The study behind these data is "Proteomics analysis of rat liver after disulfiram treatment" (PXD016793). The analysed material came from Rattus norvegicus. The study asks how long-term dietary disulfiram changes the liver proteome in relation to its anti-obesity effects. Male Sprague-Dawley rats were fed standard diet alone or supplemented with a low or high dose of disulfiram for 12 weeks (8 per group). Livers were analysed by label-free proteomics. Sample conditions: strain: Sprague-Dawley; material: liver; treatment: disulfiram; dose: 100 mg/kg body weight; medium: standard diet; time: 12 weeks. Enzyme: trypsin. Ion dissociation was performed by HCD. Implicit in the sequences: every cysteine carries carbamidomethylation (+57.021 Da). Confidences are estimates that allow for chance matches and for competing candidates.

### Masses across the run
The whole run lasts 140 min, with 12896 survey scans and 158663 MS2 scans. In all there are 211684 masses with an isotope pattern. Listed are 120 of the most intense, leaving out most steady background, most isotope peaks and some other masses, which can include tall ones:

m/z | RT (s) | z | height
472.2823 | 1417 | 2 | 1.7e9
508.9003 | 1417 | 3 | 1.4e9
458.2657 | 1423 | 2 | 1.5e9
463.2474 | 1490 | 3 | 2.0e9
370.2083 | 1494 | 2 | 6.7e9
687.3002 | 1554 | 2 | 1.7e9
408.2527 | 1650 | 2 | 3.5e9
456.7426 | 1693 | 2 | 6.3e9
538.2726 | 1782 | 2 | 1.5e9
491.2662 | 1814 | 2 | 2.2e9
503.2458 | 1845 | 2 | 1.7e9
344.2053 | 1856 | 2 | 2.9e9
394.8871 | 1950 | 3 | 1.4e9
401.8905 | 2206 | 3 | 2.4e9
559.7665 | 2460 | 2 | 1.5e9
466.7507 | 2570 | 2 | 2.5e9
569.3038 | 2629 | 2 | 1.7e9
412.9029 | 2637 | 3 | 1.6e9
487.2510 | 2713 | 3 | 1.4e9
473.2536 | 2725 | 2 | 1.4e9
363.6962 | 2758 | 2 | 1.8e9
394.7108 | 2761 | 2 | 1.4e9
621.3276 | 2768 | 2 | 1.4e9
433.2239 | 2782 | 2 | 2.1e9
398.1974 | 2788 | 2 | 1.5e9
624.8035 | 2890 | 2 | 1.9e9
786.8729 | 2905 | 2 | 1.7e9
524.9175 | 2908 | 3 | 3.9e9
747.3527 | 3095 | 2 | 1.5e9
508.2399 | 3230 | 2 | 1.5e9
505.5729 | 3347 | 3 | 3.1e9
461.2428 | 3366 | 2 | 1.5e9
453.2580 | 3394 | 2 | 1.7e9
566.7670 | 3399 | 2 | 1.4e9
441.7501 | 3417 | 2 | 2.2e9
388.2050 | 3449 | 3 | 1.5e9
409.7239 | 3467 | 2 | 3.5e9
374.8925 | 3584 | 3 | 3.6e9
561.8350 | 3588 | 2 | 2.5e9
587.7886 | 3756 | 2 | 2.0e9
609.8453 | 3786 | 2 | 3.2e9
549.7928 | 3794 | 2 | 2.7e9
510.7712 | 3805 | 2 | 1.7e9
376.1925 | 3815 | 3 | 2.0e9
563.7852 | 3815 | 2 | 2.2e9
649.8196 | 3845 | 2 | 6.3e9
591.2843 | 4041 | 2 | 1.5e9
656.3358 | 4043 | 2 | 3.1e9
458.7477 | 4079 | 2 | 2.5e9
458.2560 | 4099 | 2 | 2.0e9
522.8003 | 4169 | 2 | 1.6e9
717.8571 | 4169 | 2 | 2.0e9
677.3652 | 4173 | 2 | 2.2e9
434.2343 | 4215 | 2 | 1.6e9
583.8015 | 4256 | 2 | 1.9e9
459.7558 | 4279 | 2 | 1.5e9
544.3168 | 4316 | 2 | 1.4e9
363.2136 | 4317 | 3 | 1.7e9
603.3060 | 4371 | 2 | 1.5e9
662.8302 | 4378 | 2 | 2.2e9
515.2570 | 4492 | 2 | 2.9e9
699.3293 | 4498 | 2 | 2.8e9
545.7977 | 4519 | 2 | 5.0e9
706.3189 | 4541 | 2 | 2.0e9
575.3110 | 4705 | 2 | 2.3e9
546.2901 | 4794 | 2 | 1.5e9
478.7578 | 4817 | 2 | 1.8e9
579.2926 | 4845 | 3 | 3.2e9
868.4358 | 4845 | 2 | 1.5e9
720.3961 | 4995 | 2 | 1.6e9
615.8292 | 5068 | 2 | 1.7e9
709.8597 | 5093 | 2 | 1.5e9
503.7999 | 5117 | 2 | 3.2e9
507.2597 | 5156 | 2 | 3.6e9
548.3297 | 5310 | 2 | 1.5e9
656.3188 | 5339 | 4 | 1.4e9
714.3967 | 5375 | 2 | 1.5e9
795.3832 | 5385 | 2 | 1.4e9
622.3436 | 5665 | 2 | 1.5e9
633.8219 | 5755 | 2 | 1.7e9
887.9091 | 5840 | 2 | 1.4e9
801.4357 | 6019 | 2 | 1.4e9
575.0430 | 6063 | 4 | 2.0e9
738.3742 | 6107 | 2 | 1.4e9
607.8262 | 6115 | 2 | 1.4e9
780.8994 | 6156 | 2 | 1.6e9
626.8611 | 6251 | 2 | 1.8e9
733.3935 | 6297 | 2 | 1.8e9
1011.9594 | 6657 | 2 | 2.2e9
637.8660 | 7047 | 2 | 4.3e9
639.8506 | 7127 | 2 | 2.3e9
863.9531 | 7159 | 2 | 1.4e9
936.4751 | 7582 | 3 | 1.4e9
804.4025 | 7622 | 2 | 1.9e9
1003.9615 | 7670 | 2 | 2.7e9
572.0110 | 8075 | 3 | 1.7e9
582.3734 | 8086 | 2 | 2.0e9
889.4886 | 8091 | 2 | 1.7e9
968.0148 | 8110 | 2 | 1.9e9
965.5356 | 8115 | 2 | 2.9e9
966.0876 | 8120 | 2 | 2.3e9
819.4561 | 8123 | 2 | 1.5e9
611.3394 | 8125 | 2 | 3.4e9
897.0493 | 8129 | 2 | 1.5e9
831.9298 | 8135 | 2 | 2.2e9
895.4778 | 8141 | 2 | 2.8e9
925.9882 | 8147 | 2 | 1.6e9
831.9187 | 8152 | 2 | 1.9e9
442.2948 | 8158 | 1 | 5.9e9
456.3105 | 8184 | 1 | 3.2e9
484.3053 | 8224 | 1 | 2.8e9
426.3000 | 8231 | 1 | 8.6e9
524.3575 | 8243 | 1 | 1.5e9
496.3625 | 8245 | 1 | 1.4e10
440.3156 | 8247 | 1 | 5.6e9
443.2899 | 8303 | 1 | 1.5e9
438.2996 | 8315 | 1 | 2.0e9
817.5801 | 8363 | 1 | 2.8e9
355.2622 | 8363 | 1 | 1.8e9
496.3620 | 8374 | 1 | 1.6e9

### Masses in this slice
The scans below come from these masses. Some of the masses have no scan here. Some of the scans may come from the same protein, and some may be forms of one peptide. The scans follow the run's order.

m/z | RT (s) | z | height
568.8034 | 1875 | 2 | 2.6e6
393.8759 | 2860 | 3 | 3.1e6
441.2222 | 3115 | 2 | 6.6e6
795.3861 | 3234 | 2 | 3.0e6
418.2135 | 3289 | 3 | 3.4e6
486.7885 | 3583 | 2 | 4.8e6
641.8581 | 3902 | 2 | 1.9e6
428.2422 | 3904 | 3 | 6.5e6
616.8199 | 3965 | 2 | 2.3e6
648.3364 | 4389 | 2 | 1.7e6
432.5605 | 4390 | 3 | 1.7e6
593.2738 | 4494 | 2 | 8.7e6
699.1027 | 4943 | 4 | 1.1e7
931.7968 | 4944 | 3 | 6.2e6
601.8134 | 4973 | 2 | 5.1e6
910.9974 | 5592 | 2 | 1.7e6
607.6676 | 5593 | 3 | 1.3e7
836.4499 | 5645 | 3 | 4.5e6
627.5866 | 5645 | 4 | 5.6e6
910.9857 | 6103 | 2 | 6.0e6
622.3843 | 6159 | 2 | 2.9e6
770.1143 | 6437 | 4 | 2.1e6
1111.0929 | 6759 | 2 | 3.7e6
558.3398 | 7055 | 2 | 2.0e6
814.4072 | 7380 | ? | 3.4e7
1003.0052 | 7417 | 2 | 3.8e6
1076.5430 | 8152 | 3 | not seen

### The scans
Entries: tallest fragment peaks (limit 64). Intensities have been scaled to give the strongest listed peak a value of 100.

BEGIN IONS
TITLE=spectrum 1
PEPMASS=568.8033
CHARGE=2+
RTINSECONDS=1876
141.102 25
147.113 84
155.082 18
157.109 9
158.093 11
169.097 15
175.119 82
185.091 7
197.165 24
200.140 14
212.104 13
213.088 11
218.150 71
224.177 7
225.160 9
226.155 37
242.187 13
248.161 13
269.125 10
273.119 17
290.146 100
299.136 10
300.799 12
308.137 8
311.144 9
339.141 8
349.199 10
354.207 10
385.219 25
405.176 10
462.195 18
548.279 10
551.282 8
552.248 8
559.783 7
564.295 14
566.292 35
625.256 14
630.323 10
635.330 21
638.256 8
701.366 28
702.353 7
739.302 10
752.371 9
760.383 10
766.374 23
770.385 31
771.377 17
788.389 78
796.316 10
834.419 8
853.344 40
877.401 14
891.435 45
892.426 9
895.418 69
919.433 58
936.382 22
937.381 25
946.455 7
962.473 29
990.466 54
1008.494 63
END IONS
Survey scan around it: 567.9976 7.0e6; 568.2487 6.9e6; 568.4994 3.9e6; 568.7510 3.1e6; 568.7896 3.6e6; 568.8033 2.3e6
Peptide call: KLEMATNTTK (0.99)
Fragment assignments:
147.11	y1
224.18	b2-H2O
225.16	b2-NH3
242.19	b2
248.16	y2
354.21	b3-NH3
564.30	y5
635.33	y6
766.37	y7
770.39	b7-H2O
771.38	b7-NH3
788.39	b7
877.40	y8-H2O
895.42	y8
1008.49	y9
Another precursor seems to contribute: APKPDGPGGGPGGSHM[Oxidation]GGNYGDDR, 4+, precursor 568.00. Ions: b2 169.10, y1 175.12, y2 290.15, y4 462.20, b6 566.29, y5 625.26, y6 739.30, y7 796.32, y8 853.34

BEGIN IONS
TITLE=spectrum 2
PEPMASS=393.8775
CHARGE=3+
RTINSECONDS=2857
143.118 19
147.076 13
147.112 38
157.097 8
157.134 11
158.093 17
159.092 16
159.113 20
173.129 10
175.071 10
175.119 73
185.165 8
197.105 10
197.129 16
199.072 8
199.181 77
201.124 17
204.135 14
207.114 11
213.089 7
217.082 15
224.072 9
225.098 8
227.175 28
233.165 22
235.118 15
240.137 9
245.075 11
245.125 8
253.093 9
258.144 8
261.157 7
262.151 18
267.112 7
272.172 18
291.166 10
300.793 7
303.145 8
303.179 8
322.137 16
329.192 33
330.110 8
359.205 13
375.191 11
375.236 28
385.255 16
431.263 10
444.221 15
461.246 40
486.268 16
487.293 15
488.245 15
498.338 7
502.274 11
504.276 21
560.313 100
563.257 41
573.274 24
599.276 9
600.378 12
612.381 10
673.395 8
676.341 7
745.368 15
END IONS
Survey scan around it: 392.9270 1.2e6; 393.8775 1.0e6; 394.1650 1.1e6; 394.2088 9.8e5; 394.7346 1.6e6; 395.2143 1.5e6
Peptide call: YRQDLELSR (0.99)
Fragment assignments:
158.09	y1-NH3
175.12	y1
245.13	y2-NH3
262.15	y2
303.15	b2-NH3
375.24	y3
486.27	y4-H2O
504.28	y4
563.26	b4
676.34	b5

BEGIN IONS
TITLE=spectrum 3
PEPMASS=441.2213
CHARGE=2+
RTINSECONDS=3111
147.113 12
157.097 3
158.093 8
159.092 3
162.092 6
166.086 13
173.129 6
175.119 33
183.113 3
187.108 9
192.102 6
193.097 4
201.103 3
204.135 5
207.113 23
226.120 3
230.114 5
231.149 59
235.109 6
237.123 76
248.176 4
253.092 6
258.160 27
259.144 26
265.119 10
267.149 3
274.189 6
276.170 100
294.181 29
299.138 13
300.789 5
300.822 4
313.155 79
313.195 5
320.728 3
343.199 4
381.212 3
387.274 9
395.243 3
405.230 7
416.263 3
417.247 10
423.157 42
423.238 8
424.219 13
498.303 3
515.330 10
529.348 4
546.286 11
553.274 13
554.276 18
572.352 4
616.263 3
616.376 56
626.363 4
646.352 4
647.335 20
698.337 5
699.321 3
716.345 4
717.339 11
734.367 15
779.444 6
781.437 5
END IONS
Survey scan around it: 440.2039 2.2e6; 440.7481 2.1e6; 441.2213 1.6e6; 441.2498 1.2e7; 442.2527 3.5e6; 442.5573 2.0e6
Peptide call: FSTELER (0.99)
Fragment assignments:
158.09	y1-NH3
175.12	y1
207.11	a2
235.11	b2
417.25	y3
546.29	y4
647.34	y5
717.34	y6-NH3
734.37	y6

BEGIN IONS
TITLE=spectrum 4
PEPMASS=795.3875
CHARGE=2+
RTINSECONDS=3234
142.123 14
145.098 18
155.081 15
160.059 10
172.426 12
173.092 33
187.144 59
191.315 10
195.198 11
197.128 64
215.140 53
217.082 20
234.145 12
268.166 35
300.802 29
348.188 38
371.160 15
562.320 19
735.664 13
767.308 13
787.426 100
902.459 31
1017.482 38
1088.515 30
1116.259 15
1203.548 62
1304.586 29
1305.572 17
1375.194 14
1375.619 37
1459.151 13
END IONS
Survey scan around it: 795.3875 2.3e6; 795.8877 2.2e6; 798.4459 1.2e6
Peptide call: ITATDADDPQTLNSK (0.99)
Fragment assignments:
145.10	int(TA-CO)
155.08	int(TA-H2O)
173.09	int(TA)
187.14	a2
197.13	b2-H2O
215.14	b2
217.08	int(TD)
234.15	y2
268.17	b3-H2O
348.19	y3
562.32	y5
787.43	y7
902.46	y8
1017.48	y9
1088.52	y10
1203.55	y11
1304.59	y12
1375.62	y13

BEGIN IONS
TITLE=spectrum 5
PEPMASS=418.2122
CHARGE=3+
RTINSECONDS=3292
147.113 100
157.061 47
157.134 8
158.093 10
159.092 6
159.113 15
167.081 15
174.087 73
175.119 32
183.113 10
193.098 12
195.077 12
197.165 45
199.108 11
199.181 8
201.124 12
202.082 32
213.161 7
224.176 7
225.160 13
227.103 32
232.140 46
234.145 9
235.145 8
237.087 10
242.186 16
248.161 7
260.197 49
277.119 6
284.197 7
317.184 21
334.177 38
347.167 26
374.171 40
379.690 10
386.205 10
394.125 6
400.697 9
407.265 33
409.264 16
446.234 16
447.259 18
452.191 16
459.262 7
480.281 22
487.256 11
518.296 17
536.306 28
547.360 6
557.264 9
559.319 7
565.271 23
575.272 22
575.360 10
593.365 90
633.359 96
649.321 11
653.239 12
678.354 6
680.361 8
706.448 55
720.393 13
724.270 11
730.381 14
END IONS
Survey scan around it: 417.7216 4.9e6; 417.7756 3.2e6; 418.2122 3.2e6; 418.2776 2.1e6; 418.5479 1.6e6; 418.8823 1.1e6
Peptide call: GQHELIEVDGR (0.90)
Fragment assignments:
158.09	a2
174.09	y3++
175.12	y1
232.14	y2
347.17	y3
446.23	y4
452.19	b4
557.26	y5-H2O
565.27	b5
575.27	y5
678.35	b6
Another precursor seems to contribute: NSPEFLK, 2+, precursor 417.72. Ions: y1 147.11, b2 202.08, y2 260.20, y3 407.27, y4 536.31, y5 633.36, y6 720.39

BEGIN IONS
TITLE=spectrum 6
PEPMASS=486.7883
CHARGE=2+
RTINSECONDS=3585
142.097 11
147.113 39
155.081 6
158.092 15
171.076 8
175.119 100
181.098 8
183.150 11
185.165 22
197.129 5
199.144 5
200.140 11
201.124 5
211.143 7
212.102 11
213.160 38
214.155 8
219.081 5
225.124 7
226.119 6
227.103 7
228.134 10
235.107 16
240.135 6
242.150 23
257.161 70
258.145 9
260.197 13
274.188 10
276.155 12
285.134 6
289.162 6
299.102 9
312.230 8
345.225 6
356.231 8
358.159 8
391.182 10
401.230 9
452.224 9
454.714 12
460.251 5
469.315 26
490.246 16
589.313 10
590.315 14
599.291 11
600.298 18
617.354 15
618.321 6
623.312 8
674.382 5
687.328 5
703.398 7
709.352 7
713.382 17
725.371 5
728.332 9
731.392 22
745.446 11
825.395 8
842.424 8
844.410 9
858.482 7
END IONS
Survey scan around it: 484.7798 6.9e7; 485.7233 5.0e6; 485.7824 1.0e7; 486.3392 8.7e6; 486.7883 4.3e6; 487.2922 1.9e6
Peptide call: GGLKDELLK (0.98)
Fragment assignments:
147.11	y1
200.14	a3
228.13	b3
260.20	y2
356.23	b4
600.30	b6
617.35	y5
713.38	b7
745.45	y6

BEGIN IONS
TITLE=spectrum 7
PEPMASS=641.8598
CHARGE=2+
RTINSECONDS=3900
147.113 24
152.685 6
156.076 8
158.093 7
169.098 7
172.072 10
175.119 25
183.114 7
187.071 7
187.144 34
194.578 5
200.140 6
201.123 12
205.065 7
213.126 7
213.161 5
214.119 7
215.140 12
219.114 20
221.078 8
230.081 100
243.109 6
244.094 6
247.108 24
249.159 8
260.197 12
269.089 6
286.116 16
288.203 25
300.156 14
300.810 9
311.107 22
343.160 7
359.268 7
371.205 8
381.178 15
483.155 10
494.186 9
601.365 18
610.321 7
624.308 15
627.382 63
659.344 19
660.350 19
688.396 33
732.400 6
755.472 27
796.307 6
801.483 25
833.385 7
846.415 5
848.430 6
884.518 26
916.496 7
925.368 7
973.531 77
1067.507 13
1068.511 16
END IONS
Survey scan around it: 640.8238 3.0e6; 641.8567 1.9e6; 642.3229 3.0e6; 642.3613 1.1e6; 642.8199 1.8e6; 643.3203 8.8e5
Peptide call: GNNLEKPLELR (0.99)
Fragment assignments:
158.09	y1-NH3
172.07	b2
175.12	y1
269.09	b3-NH3
286.12	b3
288.20	y2
627.38	y5
755.47	y6
884.52	y7

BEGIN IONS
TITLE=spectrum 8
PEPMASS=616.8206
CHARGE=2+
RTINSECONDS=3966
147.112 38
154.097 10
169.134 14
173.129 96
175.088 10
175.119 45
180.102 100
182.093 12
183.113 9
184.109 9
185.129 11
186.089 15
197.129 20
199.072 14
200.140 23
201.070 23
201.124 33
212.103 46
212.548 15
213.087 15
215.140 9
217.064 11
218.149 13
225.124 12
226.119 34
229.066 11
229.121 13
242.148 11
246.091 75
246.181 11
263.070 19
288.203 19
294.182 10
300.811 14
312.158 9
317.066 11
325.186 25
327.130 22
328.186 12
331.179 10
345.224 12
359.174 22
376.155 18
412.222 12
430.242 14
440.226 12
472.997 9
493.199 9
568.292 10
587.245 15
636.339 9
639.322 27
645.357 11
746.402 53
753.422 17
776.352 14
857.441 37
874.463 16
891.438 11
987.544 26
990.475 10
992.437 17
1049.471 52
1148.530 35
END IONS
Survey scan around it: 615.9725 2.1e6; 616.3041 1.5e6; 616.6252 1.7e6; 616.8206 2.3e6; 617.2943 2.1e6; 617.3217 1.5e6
Peptide call: MNLQTGVNEVK (0.99)
Fragment assignments:
147.11	y1
229.07	b2-NH3
246.09	b2
246.18	y2
331.18	a3
359.17	b3
645.36	y6
746.40	y7
857.44	y8-NH3
874.46	y8
987.54	y9

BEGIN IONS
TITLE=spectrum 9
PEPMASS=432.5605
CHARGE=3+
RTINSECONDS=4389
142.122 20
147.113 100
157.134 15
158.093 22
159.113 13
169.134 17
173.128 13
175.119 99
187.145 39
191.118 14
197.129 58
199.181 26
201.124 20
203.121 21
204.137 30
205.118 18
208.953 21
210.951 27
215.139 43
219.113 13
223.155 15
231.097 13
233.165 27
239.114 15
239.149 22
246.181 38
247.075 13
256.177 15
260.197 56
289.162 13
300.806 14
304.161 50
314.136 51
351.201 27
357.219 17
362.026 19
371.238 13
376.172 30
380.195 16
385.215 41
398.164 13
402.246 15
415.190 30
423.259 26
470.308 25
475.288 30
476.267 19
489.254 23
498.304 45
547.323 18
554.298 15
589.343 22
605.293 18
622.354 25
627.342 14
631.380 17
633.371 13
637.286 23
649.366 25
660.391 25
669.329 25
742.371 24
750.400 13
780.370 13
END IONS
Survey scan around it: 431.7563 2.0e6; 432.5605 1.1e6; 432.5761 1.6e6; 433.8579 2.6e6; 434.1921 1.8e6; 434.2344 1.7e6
Peptide call: VRELEDMYLK (0.99)
Fragment assignments:
147.11	y1
239.15	b2-NH3
256.18	b2
260.20	y2
357.22	a3
385.22	b3
423.26	y3
470.31	a4
498.30	b4
554.30	y4
627.34	b5
669.33	y5
742.37	b6
780.37	y6-H2O
Another precursor seems to contribute: HTHLFALTEVK, 3+, precursor 432.58. Ions: b2 239.11, y2 246.18, b3 376.17, y4 476.27, b4 489.25, y6 660.39

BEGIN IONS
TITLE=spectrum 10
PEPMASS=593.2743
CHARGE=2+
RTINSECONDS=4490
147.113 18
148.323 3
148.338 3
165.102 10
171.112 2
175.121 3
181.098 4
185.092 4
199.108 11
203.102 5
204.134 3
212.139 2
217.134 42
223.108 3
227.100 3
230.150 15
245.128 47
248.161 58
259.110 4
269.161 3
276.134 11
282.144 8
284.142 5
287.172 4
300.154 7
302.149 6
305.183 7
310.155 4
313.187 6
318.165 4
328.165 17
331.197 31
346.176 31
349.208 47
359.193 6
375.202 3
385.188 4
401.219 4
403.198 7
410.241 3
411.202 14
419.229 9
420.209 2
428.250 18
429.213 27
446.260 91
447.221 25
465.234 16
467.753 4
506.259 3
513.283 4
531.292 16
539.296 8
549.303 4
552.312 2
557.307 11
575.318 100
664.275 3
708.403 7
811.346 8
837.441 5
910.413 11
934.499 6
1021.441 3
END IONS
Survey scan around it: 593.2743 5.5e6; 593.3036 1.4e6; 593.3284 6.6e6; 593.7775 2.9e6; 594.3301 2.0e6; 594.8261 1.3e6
Peptide call: FQVFDEDTGK (0.90)
Fragment assignments:
147.11	y1
204.13	y2
259.11	b2-NH3
276.13	b2
287.17	y3-H2O
305.18	y3
375.20	b3
420.21	y4
664.28	y6
811.35	y7
910.41	y8
Another precursor seems to contribute: YSPEGVLYTR, 2+, precursor 592.80. Ions: y4 552.31, y6 708.40, y7 837.44, y8 934.50

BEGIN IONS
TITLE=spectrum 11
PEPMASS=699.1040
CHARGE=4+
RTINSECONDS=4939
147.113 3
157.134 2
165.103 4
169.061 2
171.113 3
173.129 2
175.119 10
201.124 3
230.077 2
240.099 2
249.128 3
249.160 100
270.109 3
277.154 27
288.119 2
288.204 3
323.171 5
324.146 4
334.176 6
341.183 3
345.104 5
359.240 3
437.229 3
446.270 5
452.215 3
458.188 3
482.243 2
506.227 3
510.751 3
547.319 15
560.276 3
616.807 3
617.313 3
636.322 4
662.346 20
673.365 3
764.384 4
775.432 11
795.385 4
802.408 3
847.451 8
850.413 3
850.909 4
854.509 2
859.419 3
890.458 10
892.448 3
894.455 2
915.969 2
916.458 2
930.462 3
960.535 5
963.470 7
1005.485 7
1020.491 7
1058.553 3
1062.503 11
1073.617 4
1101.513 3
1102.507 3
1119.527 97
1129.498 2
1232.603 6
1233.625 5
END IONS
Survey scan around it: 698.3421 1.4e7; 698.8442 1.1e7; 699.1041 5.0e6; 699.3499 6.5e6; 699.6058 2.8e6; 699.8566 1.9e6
Peptide call: WHLAQQQAIQTTEAEKQELEQQR (0.90)
Fragment assignments:
175.12	y1
324.15	b2
437.23	b3
482.24	b8++
560.28	y4
636.32	b5
673.37	y5
764.38	b6
795.39	y13++
802.41	y6
850.41	y14-H2O++
850.91	y14-NH3++
859.42	y14++
892.45	b7
915.97	y15++
930.46	y7
963.47	b8
1058.55	y8
Another precursor seems to contribute: YLGGDDLDTSAIR, 2+, precursor 698.35. Ions: b2 277.15, y2 288.20, b3 334.18, y3 359.24, y4 446.27, b5 506.23, y5 547.32, y6 662.35, y7 775.43, y8 890.46, y9 1005.49, y10 1062.50, y11 1119.53, y12 1232.60

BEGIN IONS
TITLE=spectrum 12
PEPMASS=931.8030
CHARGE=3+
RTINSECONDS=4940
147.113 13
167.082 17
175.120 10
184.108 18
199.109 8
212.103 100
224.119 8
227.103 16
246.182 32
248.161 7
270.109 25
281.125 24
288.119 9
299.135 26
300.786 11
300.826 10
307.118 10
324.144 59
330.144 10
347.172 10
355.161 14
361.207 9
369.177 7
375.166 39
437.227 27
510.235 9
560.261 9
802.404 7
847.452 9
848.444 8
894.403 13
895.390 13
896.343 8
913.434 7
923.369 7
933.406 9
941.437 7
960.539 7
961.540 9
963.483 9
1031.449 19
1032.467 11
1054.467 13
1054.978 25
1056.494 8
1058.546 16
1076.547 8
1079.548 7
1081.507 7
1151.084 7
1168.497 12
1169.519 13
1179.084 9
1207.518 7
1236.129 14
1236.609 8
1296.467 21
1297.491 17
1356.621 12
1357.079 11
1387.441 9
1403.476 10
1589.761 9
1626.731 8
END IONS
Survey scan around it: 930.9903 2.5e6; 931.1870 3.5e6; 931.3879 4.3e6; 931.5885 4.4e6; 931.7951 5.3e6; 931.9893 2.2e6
The same neutral mass as scan 11, in a different charge state and at about the same time. Shared peaks include that scan's b2, b3, b8, y1, y6 and y8.
Peptide call: WHLAQQQAIQTTEAEKQELEQQR (0.90)
Fragment assignments:
175.12	y1
324.14	b2
437.23	b3
802.40	y6
913.43	y7-NH3
963.48	b8
1058.55	y8
1076.55	b9
1079.55	y18++
1179.08	y20++
1589.76	y13

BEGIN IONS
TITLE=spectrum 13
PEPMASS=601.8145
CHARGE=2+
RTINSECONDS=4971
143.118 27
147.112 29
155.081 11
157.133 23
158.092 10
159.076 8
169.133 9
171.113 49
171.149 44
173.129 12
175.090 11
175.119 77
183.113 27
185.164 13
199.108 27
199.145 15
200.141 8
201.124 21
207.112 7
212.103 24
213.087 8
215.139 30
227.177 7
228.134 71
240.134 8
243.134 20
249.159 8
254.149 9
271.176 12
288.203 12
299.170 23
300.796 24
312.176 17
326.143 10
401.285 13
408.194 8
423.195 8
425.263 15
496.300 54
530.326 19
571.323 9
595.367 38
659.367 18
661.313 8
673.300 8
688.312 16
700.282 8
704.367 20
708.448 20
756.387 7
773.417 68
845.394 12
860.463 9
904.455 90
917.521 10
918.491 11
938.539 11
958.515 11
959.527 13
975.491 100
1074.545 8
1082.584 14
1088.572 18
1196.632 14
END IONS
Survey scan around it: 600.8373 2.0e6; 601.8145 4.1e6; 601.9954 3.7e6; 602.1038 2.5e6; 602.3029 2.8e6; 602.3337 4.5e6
Peptide call: GAVAMNEELLR (0.99)
Fragment assignments:
158.09	y1-NH3
175.12	y1
200.14	a3
228.13	b3
271.18	y2-NH3
288.20	y2
299.17	b4
401.29	y3
530.33	y4
659.37	y5
673.30	b7
756.39	y6-NH3
773.42	y6
904.46	y7
975.49	y8
1074.55	y9
Another precursor seems to contribute: VVPTPNNGSTELVALHR, 3+, precursor 602.00. Ions: b2 199.15, y2 312.18, y3 425.26, y4 496.30, y5 595.37, y6 708.45, y8 938.54, y11 1196.63

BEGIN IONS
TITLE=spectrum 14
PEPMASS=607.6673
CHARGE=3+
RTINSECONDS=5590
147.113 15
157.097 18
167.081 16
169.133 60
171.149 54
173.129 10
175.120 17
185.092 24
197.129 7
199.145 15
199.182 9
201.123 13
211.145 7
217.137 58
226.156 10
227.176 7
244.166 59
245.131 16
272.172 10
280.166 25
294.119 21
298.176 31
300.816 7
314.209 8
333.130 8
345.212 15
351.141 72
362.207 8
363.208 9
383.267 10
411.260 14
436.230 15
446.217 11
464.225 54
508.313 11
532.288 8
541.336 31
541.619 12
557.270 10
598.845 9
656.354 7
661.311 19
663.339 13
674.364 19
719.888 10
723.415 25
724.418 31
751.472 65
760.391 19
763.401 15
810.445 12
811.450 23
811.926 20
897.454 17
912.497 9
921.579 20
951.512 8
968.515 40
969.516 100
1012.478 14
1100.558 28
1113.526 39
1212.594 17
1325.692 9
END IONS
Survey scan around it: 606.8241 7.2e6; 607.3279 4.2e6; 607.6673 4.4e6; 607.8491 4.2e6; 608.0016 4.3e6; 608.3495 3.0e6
Peptide call: VVPSLLVTDHVENSGVR (0.99)
Fragment assignments:
171.15	a2
175.12	y1
199.15	b2
532.29	y5
541.62	y15+++
557.27	y10++
663.34	y12++
719.89	y13++
760.39	y7
763.40	y14++
811.93	y15++
897.45	y8
1012.48	y9
1113.53	y10
1212.59	y11
1325.69	y12

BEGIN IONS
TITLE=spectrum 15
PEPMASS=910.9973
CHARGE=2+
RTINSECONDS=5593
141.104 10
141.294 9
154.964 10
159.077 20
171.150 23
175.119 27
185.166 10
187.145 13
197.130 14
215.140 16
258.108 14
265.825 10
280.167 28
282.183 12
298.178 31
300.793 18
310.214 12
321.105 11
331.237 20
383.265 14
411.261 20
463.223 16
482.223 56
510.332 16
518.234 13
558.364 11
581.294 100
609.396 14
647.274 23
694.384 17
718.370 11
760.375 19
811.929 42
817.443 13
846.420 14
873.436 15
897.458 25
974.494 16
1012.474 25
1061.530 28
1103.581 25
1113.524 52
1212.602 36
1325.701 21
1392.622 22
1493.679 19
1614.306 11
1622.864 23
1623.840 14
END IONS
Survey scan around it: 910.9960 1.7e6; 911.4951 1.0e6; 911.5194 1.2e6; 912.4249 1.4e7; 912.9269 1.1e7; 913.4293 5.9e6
The same neutral mass as scan 14, at another charge and at about the same time. Recurring here: that scan's y1, y8, y9, y10, y11, y12 and y15++.
Peptide call: VVPSLLVTDHVENSGVR (0.90)
Fragment assignments:
171.15	a2
175.12	y1
280.17	int(PSL-H2O)
298.18	int(PSL)
411.26	int(PSLL)
510.33	int(PSLLV)
609.40	b6
811.93	y15++
897.46	y8
1012.47	y9
1113.52	y10
1212.60	y11
1325.70	y12
1622.86	y15

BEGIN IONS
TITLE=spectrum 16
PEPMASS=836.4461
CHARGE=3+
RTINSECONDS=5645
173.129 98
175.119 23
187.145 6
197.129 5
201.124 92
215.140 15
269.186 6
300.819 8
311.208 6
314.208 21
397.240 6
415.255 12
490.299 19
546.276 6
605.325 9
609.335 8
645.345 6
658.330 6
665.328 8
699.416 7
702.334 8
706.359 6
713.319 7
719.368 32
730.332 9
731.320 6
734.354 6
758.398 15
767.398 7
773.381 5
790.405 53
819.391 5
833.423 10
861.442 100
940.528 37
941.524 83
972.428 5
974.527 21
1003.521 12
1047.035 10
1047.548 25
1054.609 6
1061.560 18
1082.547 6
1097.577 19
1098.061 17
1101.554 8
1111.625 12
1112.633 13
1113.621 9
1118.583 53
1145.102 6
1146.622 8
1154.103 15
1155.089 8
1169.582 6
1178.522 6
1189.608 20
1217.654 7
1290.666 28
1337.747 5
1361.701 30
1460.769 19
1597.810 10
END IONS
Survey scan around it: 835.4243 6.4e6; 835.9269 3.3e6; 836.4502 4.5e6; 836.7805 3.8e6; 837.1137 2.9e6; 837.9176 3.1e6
Peptide call: SLLTSGLTHHVATAGSIAANDTTIR (0.99)
Fragment assignments:
173.13	a2
175.12	y1
187.15	int(LT-CO)
197.13	int(LT-H2O)
201.12	b2
215.14	int(LT)
314.21	b3
397.24	b4-H2O
415.26	b4
490.30	y4
605.33	y5
609.34	b12++
702.33	y6-NH3
719.37	y6
758.40	b16-H2O++
767.40	b16++
773.38	y7-NH3
790.41	y7
861.44	y8
974.53	y9
1003.52	y20++
1047.04	y21++
1047.55	b10
1061.56	y10
1101.55	y11-NH3
1118.58	y11
1145.10	y23-H2O++
1146.62	b11
1154.10	y23++
1189.61	y12
1217.65	b12
1290.67	y13
1361.70	y14
1460.77	y15
1597.81	y16

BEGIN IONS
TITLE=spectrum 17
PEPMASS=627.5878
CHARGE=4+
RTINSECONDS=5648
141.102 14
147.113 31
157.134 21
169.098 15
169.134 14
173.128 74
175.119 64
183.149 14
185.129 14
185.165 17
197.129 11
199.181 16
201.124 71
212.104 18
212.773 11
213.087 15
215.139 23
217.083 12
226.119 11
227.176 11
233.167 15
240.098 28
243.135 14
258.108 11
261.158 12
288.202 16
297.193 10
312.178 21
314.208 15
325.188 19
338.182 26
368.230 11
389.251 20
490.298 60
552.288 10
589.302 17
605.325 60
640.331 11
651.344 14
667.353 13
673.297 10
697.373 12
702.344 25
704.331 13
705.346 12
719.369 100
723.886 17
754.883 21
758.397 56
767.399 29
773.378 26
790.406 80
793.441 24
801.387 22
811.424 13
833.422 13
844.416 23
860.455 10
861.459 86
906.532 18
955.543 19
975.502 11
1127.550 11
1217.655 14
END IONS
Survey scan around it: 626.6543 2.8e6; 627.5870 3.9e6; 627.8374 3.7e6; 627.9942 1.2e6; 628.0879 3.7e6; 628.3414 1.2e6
The same neutral mass as scan 16, at another charge and at about the same time. Shared peaks include that scan's b3, b12, b16++, y1, y4, y5, y6 and y7.
Peptide call: SLLTSGLTHHVATAGSIAANDTTIR (0.99)
Fragment assignments:
157.13	int(IA-CO)
173.13	a2
175.12	y1
185.13	int(IA)
197.13	int(LT-H2O)
199.18	int(LL-CO)
201.12	b2
215.14	int(LT)
217.08	int(DT)
227.18	int(LL)
288.20	y2
314.21	b3
389.25	y3
490.30	y4
605.33	y5
702.34	y6-NH3
719.37	y6
723.89	b15++
758.40	b16-H2O++
767.40	b16++
773.38	y7-NH3
790.41	y7
844.42	y8-NH3
1217.66	b12

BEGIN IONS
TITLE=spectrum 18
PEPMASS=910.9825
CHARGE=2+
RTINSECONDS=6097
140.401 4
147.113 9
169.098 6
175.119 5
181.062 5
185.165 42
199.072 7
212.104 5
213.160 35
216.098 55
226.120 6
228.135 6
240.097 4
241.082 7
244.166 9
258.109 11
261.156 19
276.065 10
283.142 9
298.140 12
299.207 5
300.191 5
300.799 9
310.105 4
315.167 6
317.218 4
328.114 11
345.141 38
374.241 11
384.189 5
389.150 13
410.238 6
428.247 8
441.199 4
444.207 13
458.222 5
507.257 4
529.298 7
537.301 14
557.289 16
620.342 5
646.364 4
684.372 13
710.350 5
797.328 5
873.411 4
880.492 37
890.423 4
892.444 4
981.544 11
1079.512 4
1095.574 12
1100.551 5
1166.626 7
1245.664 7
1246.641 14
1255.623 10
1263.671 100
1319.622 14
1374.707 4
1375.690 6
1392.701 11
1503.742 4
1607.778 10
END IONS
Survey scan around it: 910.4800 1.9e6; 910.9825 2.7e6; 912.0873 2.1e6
Peptide call: IVSQEPANTPVFYLNK with an M+1 precursor (0.99)
Fragment assignments:
147.11	y1
169.10	int(PA)
185.17	a2
213.16	b2
216.10	int(SQ)
228.14	int(LN)
240.10	int(QE-H2O)
258.11	int(QE)
261.16	y2
283.14	int(PAN)
298.14	int(EPA)
300.19	b3
315.17	int(VSQ)
345.14	int(SQE)
374.24	y3
384.19	int(PANT)
410.24	b4-H2O
428.25	b4
444.21	int(VSQE)
507.26	int(PVFY)
529.30	a5
537.30	y4
557.29	b5
620.34	int(PVFYL)
684.37	y5
880.49	y7
981.54	y8
1095.57	y9
1166.63	y10
1245.66	y11-H2O
1246.64	y11-NH3
1263.67	y11
1374.71	y12-H2O
1375.69	y12-NH3
1392.70	y12
1503.74	y13-NH3
1607.78	y14

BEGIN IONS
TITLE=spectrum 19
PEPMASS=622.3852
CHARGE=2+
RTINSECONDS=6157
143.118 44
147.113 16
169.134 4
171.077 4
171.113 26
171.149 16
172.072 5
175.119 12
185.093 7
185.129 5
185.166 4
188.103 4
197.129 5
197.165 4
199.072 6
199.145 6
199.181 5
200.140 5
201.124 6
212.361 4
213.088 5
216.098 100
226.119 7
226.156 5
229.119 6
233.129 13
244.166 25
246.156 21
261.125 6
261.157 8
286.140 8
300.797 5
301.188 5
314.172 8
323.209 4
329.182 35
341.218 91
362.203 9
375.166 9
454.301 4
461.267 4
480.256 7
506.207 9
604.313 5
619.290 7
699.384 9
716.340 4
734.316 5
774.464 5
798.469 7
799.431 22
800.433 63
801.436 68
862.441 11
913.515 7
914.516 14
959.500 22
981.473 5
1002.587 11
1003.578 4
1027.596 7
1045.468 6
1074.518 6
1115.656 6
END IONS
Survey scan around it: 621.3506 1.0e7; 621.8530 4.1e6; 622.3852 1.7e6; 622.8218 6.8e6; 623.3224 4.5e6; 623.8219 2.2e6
Peptide call: KLDLSILVTNK (0.90)
Fragment assignments:
147.11	y1
261.16	y2
362.20	y3
461.27	y4
774.46	y7
1002.59	y9
1115.66	y10
Another precursor seems to contribute: GLDPYNMLPPK, 2+, precursor 622.82. Ions: b2 171.11, y2 244.17, b3 286.14, y3 341.22, y4 454.30, y6 699.38, y7 862.44, y8 959.50

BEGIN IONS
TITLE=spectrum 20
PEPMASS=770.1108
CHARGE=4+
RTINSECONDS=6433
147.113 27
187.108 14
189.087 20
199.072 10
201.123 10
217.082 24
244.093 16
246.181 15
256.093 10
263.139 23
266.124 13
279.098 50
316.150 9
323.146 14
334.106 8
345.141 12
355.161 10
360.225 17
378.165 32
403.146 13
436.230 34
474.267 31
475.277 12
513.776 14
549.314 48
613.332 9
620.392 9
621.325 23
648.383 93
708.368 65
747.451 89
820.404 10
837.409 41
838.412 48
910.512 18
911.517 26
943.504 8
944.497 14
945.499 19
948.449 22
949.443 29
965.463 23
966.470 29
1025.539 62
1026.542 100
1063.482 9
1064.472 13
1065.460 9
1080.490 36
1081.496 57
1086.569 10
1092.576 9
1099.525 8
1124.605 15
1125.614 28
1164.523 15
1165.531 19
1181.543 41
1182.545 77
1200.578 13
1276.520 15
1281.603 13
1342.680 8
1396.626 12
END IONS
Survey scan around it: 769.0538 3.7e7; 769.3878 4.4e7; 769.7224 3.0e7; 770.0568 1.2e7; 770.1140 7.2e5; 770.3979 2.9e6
Peptide call: DTGEIYTTSFALDREEHSSYSLTVEAR (0.60)
Fragment assignments:
189.09	a2
199.07	b2-H2O
217.08	b2
256.09	b3-H2O
403.15	b4
474.27	y4
1281.60	y22++
1396.63	b13-H2O
Another precursor seems to contribute: GAHGIIVVYDVTDQESFNNVK, 3+, precursor 769.05. Ions: y1 147.11, y2 246.18, b3 266.12, b4 323.15, y3 360.23, b5 436.23, b6 549.31, b7 648.38, y6 708.37, b8 747.45, y7 837.41, b9 910.51, y8 965.46, b10 1025.54, y9 1080.49, b11 1124.61, y10 1181.54

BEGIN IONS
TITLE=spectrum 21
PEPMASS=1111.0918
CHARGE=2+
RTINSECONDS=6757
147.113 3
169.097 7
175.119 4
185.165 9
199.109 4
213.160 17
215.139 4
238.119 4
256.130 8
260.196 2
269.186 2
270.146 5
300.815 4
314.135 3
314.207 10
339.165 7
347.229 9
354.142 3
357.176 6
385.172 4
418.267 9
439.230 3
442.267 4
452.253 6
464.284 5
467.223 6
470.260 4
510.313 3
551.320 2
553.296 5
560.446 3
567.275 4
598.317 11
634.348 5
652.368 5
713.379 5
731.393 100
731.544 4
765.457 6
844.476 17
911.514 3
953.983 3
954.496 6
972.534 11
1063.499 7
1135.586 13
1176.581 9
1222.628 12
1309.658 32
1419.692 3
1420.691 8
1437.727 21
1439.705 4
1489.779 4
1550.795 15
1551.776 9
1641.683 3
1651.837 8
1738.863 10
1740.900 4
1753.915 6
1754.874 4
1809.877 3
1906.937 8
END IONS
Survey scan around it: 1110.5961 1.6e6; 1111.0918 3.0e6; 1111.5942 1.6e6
Peptide call: VLTPASTLQSSYQIPSEASIK with an M+1 precursor (0.99)
Fragment assignments:
147.11	y1
169.10	int(PA)
185.17	a2
199.11	int(TP)
213.16	b2
215.14	int(LT)
238.12	int(PAS-H2O)
256.13	int(PAS)
260.20	y2
270.15	int(TPA)
314.14	int(PSE)
314.21	b3
347.23	y3
357.18	int(TPAS)
385.17	int(PSEA)
418.27	y4
464.28	b5-H2O
470.26	int(PASTL)
551.32	b6-H2O
598.32	int(PASTLQ)
634.35	y6
652.37	b7-H2O
713.38	y7-H2O
731.39	y7
765.46	b8-H2O
844.48	y8
911.51	b9
953.98	y18++
972.53	y9
1135.59	y10
1222.63	y11
1309.66	y12
1419.69	y13-H2O
1420.69	y13-NH3
1437.73	y13
1489.78	b14
1550.80	y14
1651.84	y15
1738.86	y16

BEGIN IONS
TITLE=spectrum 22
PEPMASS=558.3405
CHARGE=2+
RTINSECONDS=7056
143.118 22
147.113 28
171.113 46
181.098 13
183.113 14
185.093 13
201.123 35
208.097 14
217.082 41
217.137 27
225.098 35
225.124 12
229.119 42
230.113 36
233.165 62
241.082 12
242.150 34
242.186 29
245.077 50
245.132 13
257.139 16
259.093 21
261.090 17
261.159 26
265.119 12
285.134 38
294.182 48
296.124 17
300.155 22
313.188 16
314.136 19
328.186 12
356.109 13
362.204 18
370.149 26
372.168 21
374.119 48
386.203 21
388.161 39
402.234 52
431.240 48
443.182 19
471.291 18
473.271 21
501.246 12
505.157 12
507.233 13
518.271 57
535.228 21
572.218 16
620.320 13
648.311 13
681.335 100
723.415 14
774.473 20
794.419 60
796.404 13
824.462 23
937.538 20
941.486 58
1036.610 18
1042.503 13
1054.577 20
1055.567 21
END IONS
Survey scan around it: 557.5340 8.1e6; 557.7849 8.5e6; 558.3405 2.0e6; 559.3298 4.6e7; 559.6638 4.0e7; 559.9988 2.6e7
Compared with scan 19, this peptide measures about 128.09 Da lighter. Recurring here: that scan's y1, y2, y3 and y7.
Peptide call: LDLSILVTNK (0.90)
Fragment assignments:
147.11	y1
201.12	a2
229.12	b2
261.16	y2
362.20	y3
774.47	y7
Another precursor seems to contribute: LKTQPTDEEMLFIYSHFK, 4+, precursor 557.53. Ions: b2 242.19, y2 294.18, y3 431.24, b4 471.29, y4 518.27, y5 681.34, y6 794.42, y7 941.49, b9 1042.50, y8 1054.58

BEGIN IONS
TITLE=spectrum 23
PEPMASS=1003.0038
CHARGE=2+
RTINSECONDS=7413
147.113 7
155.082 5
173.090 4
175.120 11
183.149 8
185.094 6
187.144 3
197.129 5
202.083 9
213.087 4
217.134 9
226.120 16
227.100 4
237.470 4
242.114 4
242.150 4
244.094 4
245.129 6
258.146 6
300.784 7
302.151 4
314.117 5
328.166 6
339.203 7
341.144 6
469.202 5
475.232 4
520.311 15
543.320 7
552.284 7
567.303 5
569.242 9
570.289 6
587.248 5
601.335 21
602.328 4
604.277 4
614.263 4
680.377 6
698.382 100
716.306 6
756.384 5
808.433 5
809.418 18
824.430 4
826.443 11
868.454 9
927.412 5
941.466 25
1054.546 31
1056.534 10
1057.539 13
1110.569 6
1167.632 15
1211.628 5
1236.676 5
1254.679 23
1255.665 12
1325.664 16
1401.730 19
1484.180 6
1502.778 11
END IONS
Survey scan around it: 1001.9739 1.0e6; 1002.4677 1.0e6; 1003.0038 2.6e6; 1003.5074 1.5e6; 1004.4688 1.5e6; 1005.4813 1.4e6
Peptide call: NSGPFTFSIIDQPPGTAQK (0.99)
Fragment assignments:
147.11	y1
155.08	int(GP)
173.09	int(TA)
202.08	b2
217.13	int(PF-CO)
226.12	int(QP)
242.11	int(SGP)
244.09	int(DQ)
245.13	int(PF)
258.15	y2-NH3
302.15	int(GPF)
341.14	int(DQP)
587.25	b6-NH3
601.34	y6
604.28	b6
680.38	y7-H2O
698.38	y7
808.43	y8-H2O
809.42	y8-NH3
826.44	y8
941.47	y9
1054.55	y10
1167.63	y11
1236.68	y12-H2O
1254.68	y12
1401.73	y13
1502.78	y14

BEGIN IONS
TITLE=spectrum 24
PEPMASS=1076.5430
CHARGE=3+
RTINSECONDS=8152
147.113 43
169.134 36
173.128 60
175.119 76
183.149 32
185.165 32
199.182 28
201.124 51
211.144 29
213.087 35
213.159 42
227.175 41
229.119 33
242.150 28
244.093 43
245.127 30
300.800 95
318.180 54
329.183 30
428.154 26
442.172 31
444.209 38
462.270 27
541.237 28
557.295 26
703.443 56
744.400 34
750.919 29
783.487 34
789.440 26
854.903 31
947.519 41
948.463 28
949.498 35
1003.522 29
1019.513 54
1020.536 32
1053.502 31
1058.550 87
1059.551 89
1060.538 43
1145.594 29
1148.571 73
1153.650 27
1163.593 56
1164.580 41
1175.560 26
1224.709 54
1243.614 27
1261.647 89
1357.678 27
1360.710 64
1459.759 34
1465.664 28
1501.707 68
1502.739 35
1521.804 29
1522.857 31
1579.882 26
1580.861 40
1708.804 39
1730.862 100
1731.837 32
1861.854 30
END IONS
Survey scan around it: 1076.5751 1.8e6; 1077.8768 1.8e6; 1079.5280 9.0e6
Peptide call: unidentified

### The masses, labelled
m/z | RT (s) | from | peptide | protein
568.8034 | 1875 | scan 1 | KLEMATNTTK | Swap70
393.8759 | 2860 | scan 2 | YRQDLELSR | Sil1
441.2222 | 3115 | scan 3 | FSTELER | Swap70
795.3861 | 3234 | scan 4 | ITATDADDPQTLNSK | Dsg2
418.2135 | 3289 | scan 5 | GQHELIEVDGR | Dsg2
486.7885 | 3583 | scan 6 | GGLKDELLK | Swap70
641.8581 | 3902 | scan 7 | GNNLEKPLELR | Dsg2
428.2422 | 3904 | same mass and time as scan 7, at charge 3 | GNNLEKPLELR | Dsg2
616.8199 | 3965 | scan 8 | MNLQTGVNEVK | Sil1
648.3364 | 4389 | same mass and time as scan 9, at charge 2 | VRELEDMYLK | Swap70
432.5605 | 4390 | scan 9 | VRELEDMYLK | Swap70
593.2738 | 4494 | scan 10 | FQVFDEDTGK | Dsg2
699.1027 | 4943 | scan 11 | WHLAQQQAIQTTEAEKQELEQQR | Swap70
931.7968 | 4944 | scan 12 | WHLAQQQAIQTTEAEKQELEQQR | Swap70
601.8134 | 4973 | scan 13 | GAVAMNEELLR | Dsg2
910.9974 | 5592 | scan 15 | VVPSLLVTDHVENSGVR | Dsg2
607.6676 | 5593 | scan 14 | VVPSLLVTDHVENSGVR | Dsg2
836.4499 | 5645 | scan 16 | SLLTSGLTHHVATAGSIAANDTTIR | Dsg2
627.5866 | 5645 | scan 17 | SLLTSGLTHHVATAGSIAANDTTIR | Dsg2
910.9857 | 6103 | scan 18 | IVSQEPANTPVFYLNK with an M+1 precursor | Dsg2
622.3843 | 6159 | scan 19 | KLDLSILVTNK | Dsg2
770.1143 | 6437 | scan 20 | DTGEIYTTSFALDREEHSSYSLTVEAR (uncertain) | Dsg2, if the peptide is right
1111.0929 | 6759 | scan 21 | VLTPASTLQSSYQIPSEASIK with an M+1 precursor | Dsg2
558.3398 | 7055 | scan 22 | LDLSILVTNK | Dsg2
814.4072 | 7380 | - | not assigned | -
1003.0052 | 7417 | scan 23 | NSGPFTFSIIDQPPGTAQK | Dsg2
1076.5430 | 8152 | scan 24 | not assigned | -

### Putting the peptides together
- Scans 1, 3, 6, 9, 11 and 12: 5 peptides of Switching B-cell complex subunit SWAP70 (Swap70, D3ZRE7). These scans cover residues 2-10, 423-429, 455-464, 503-525 and 559-568 of its 621 residues.
- Scans 2 and 8: 2 peptides of Nucleotide exchange factor SIL1 (Sil1, Q6P6S4). These scans cover residues 93-103 and 416-424 of its 465 residues.
- Scans 4, 5, 7, 10, 13, 14, 15, 16, 17, 18, 19, 21, 22 and 23: 12 peptides of Desmoglein 2 (Dsg2, A0A8I6AG90). These scans cover residues 142-152, 187-201, 206-221, 353-363, 419-428, 531-549, 676-692, 720-730, 736-760, 776-786 and 1063-1083 of its 1131 residues. Scan 20 may belong here too.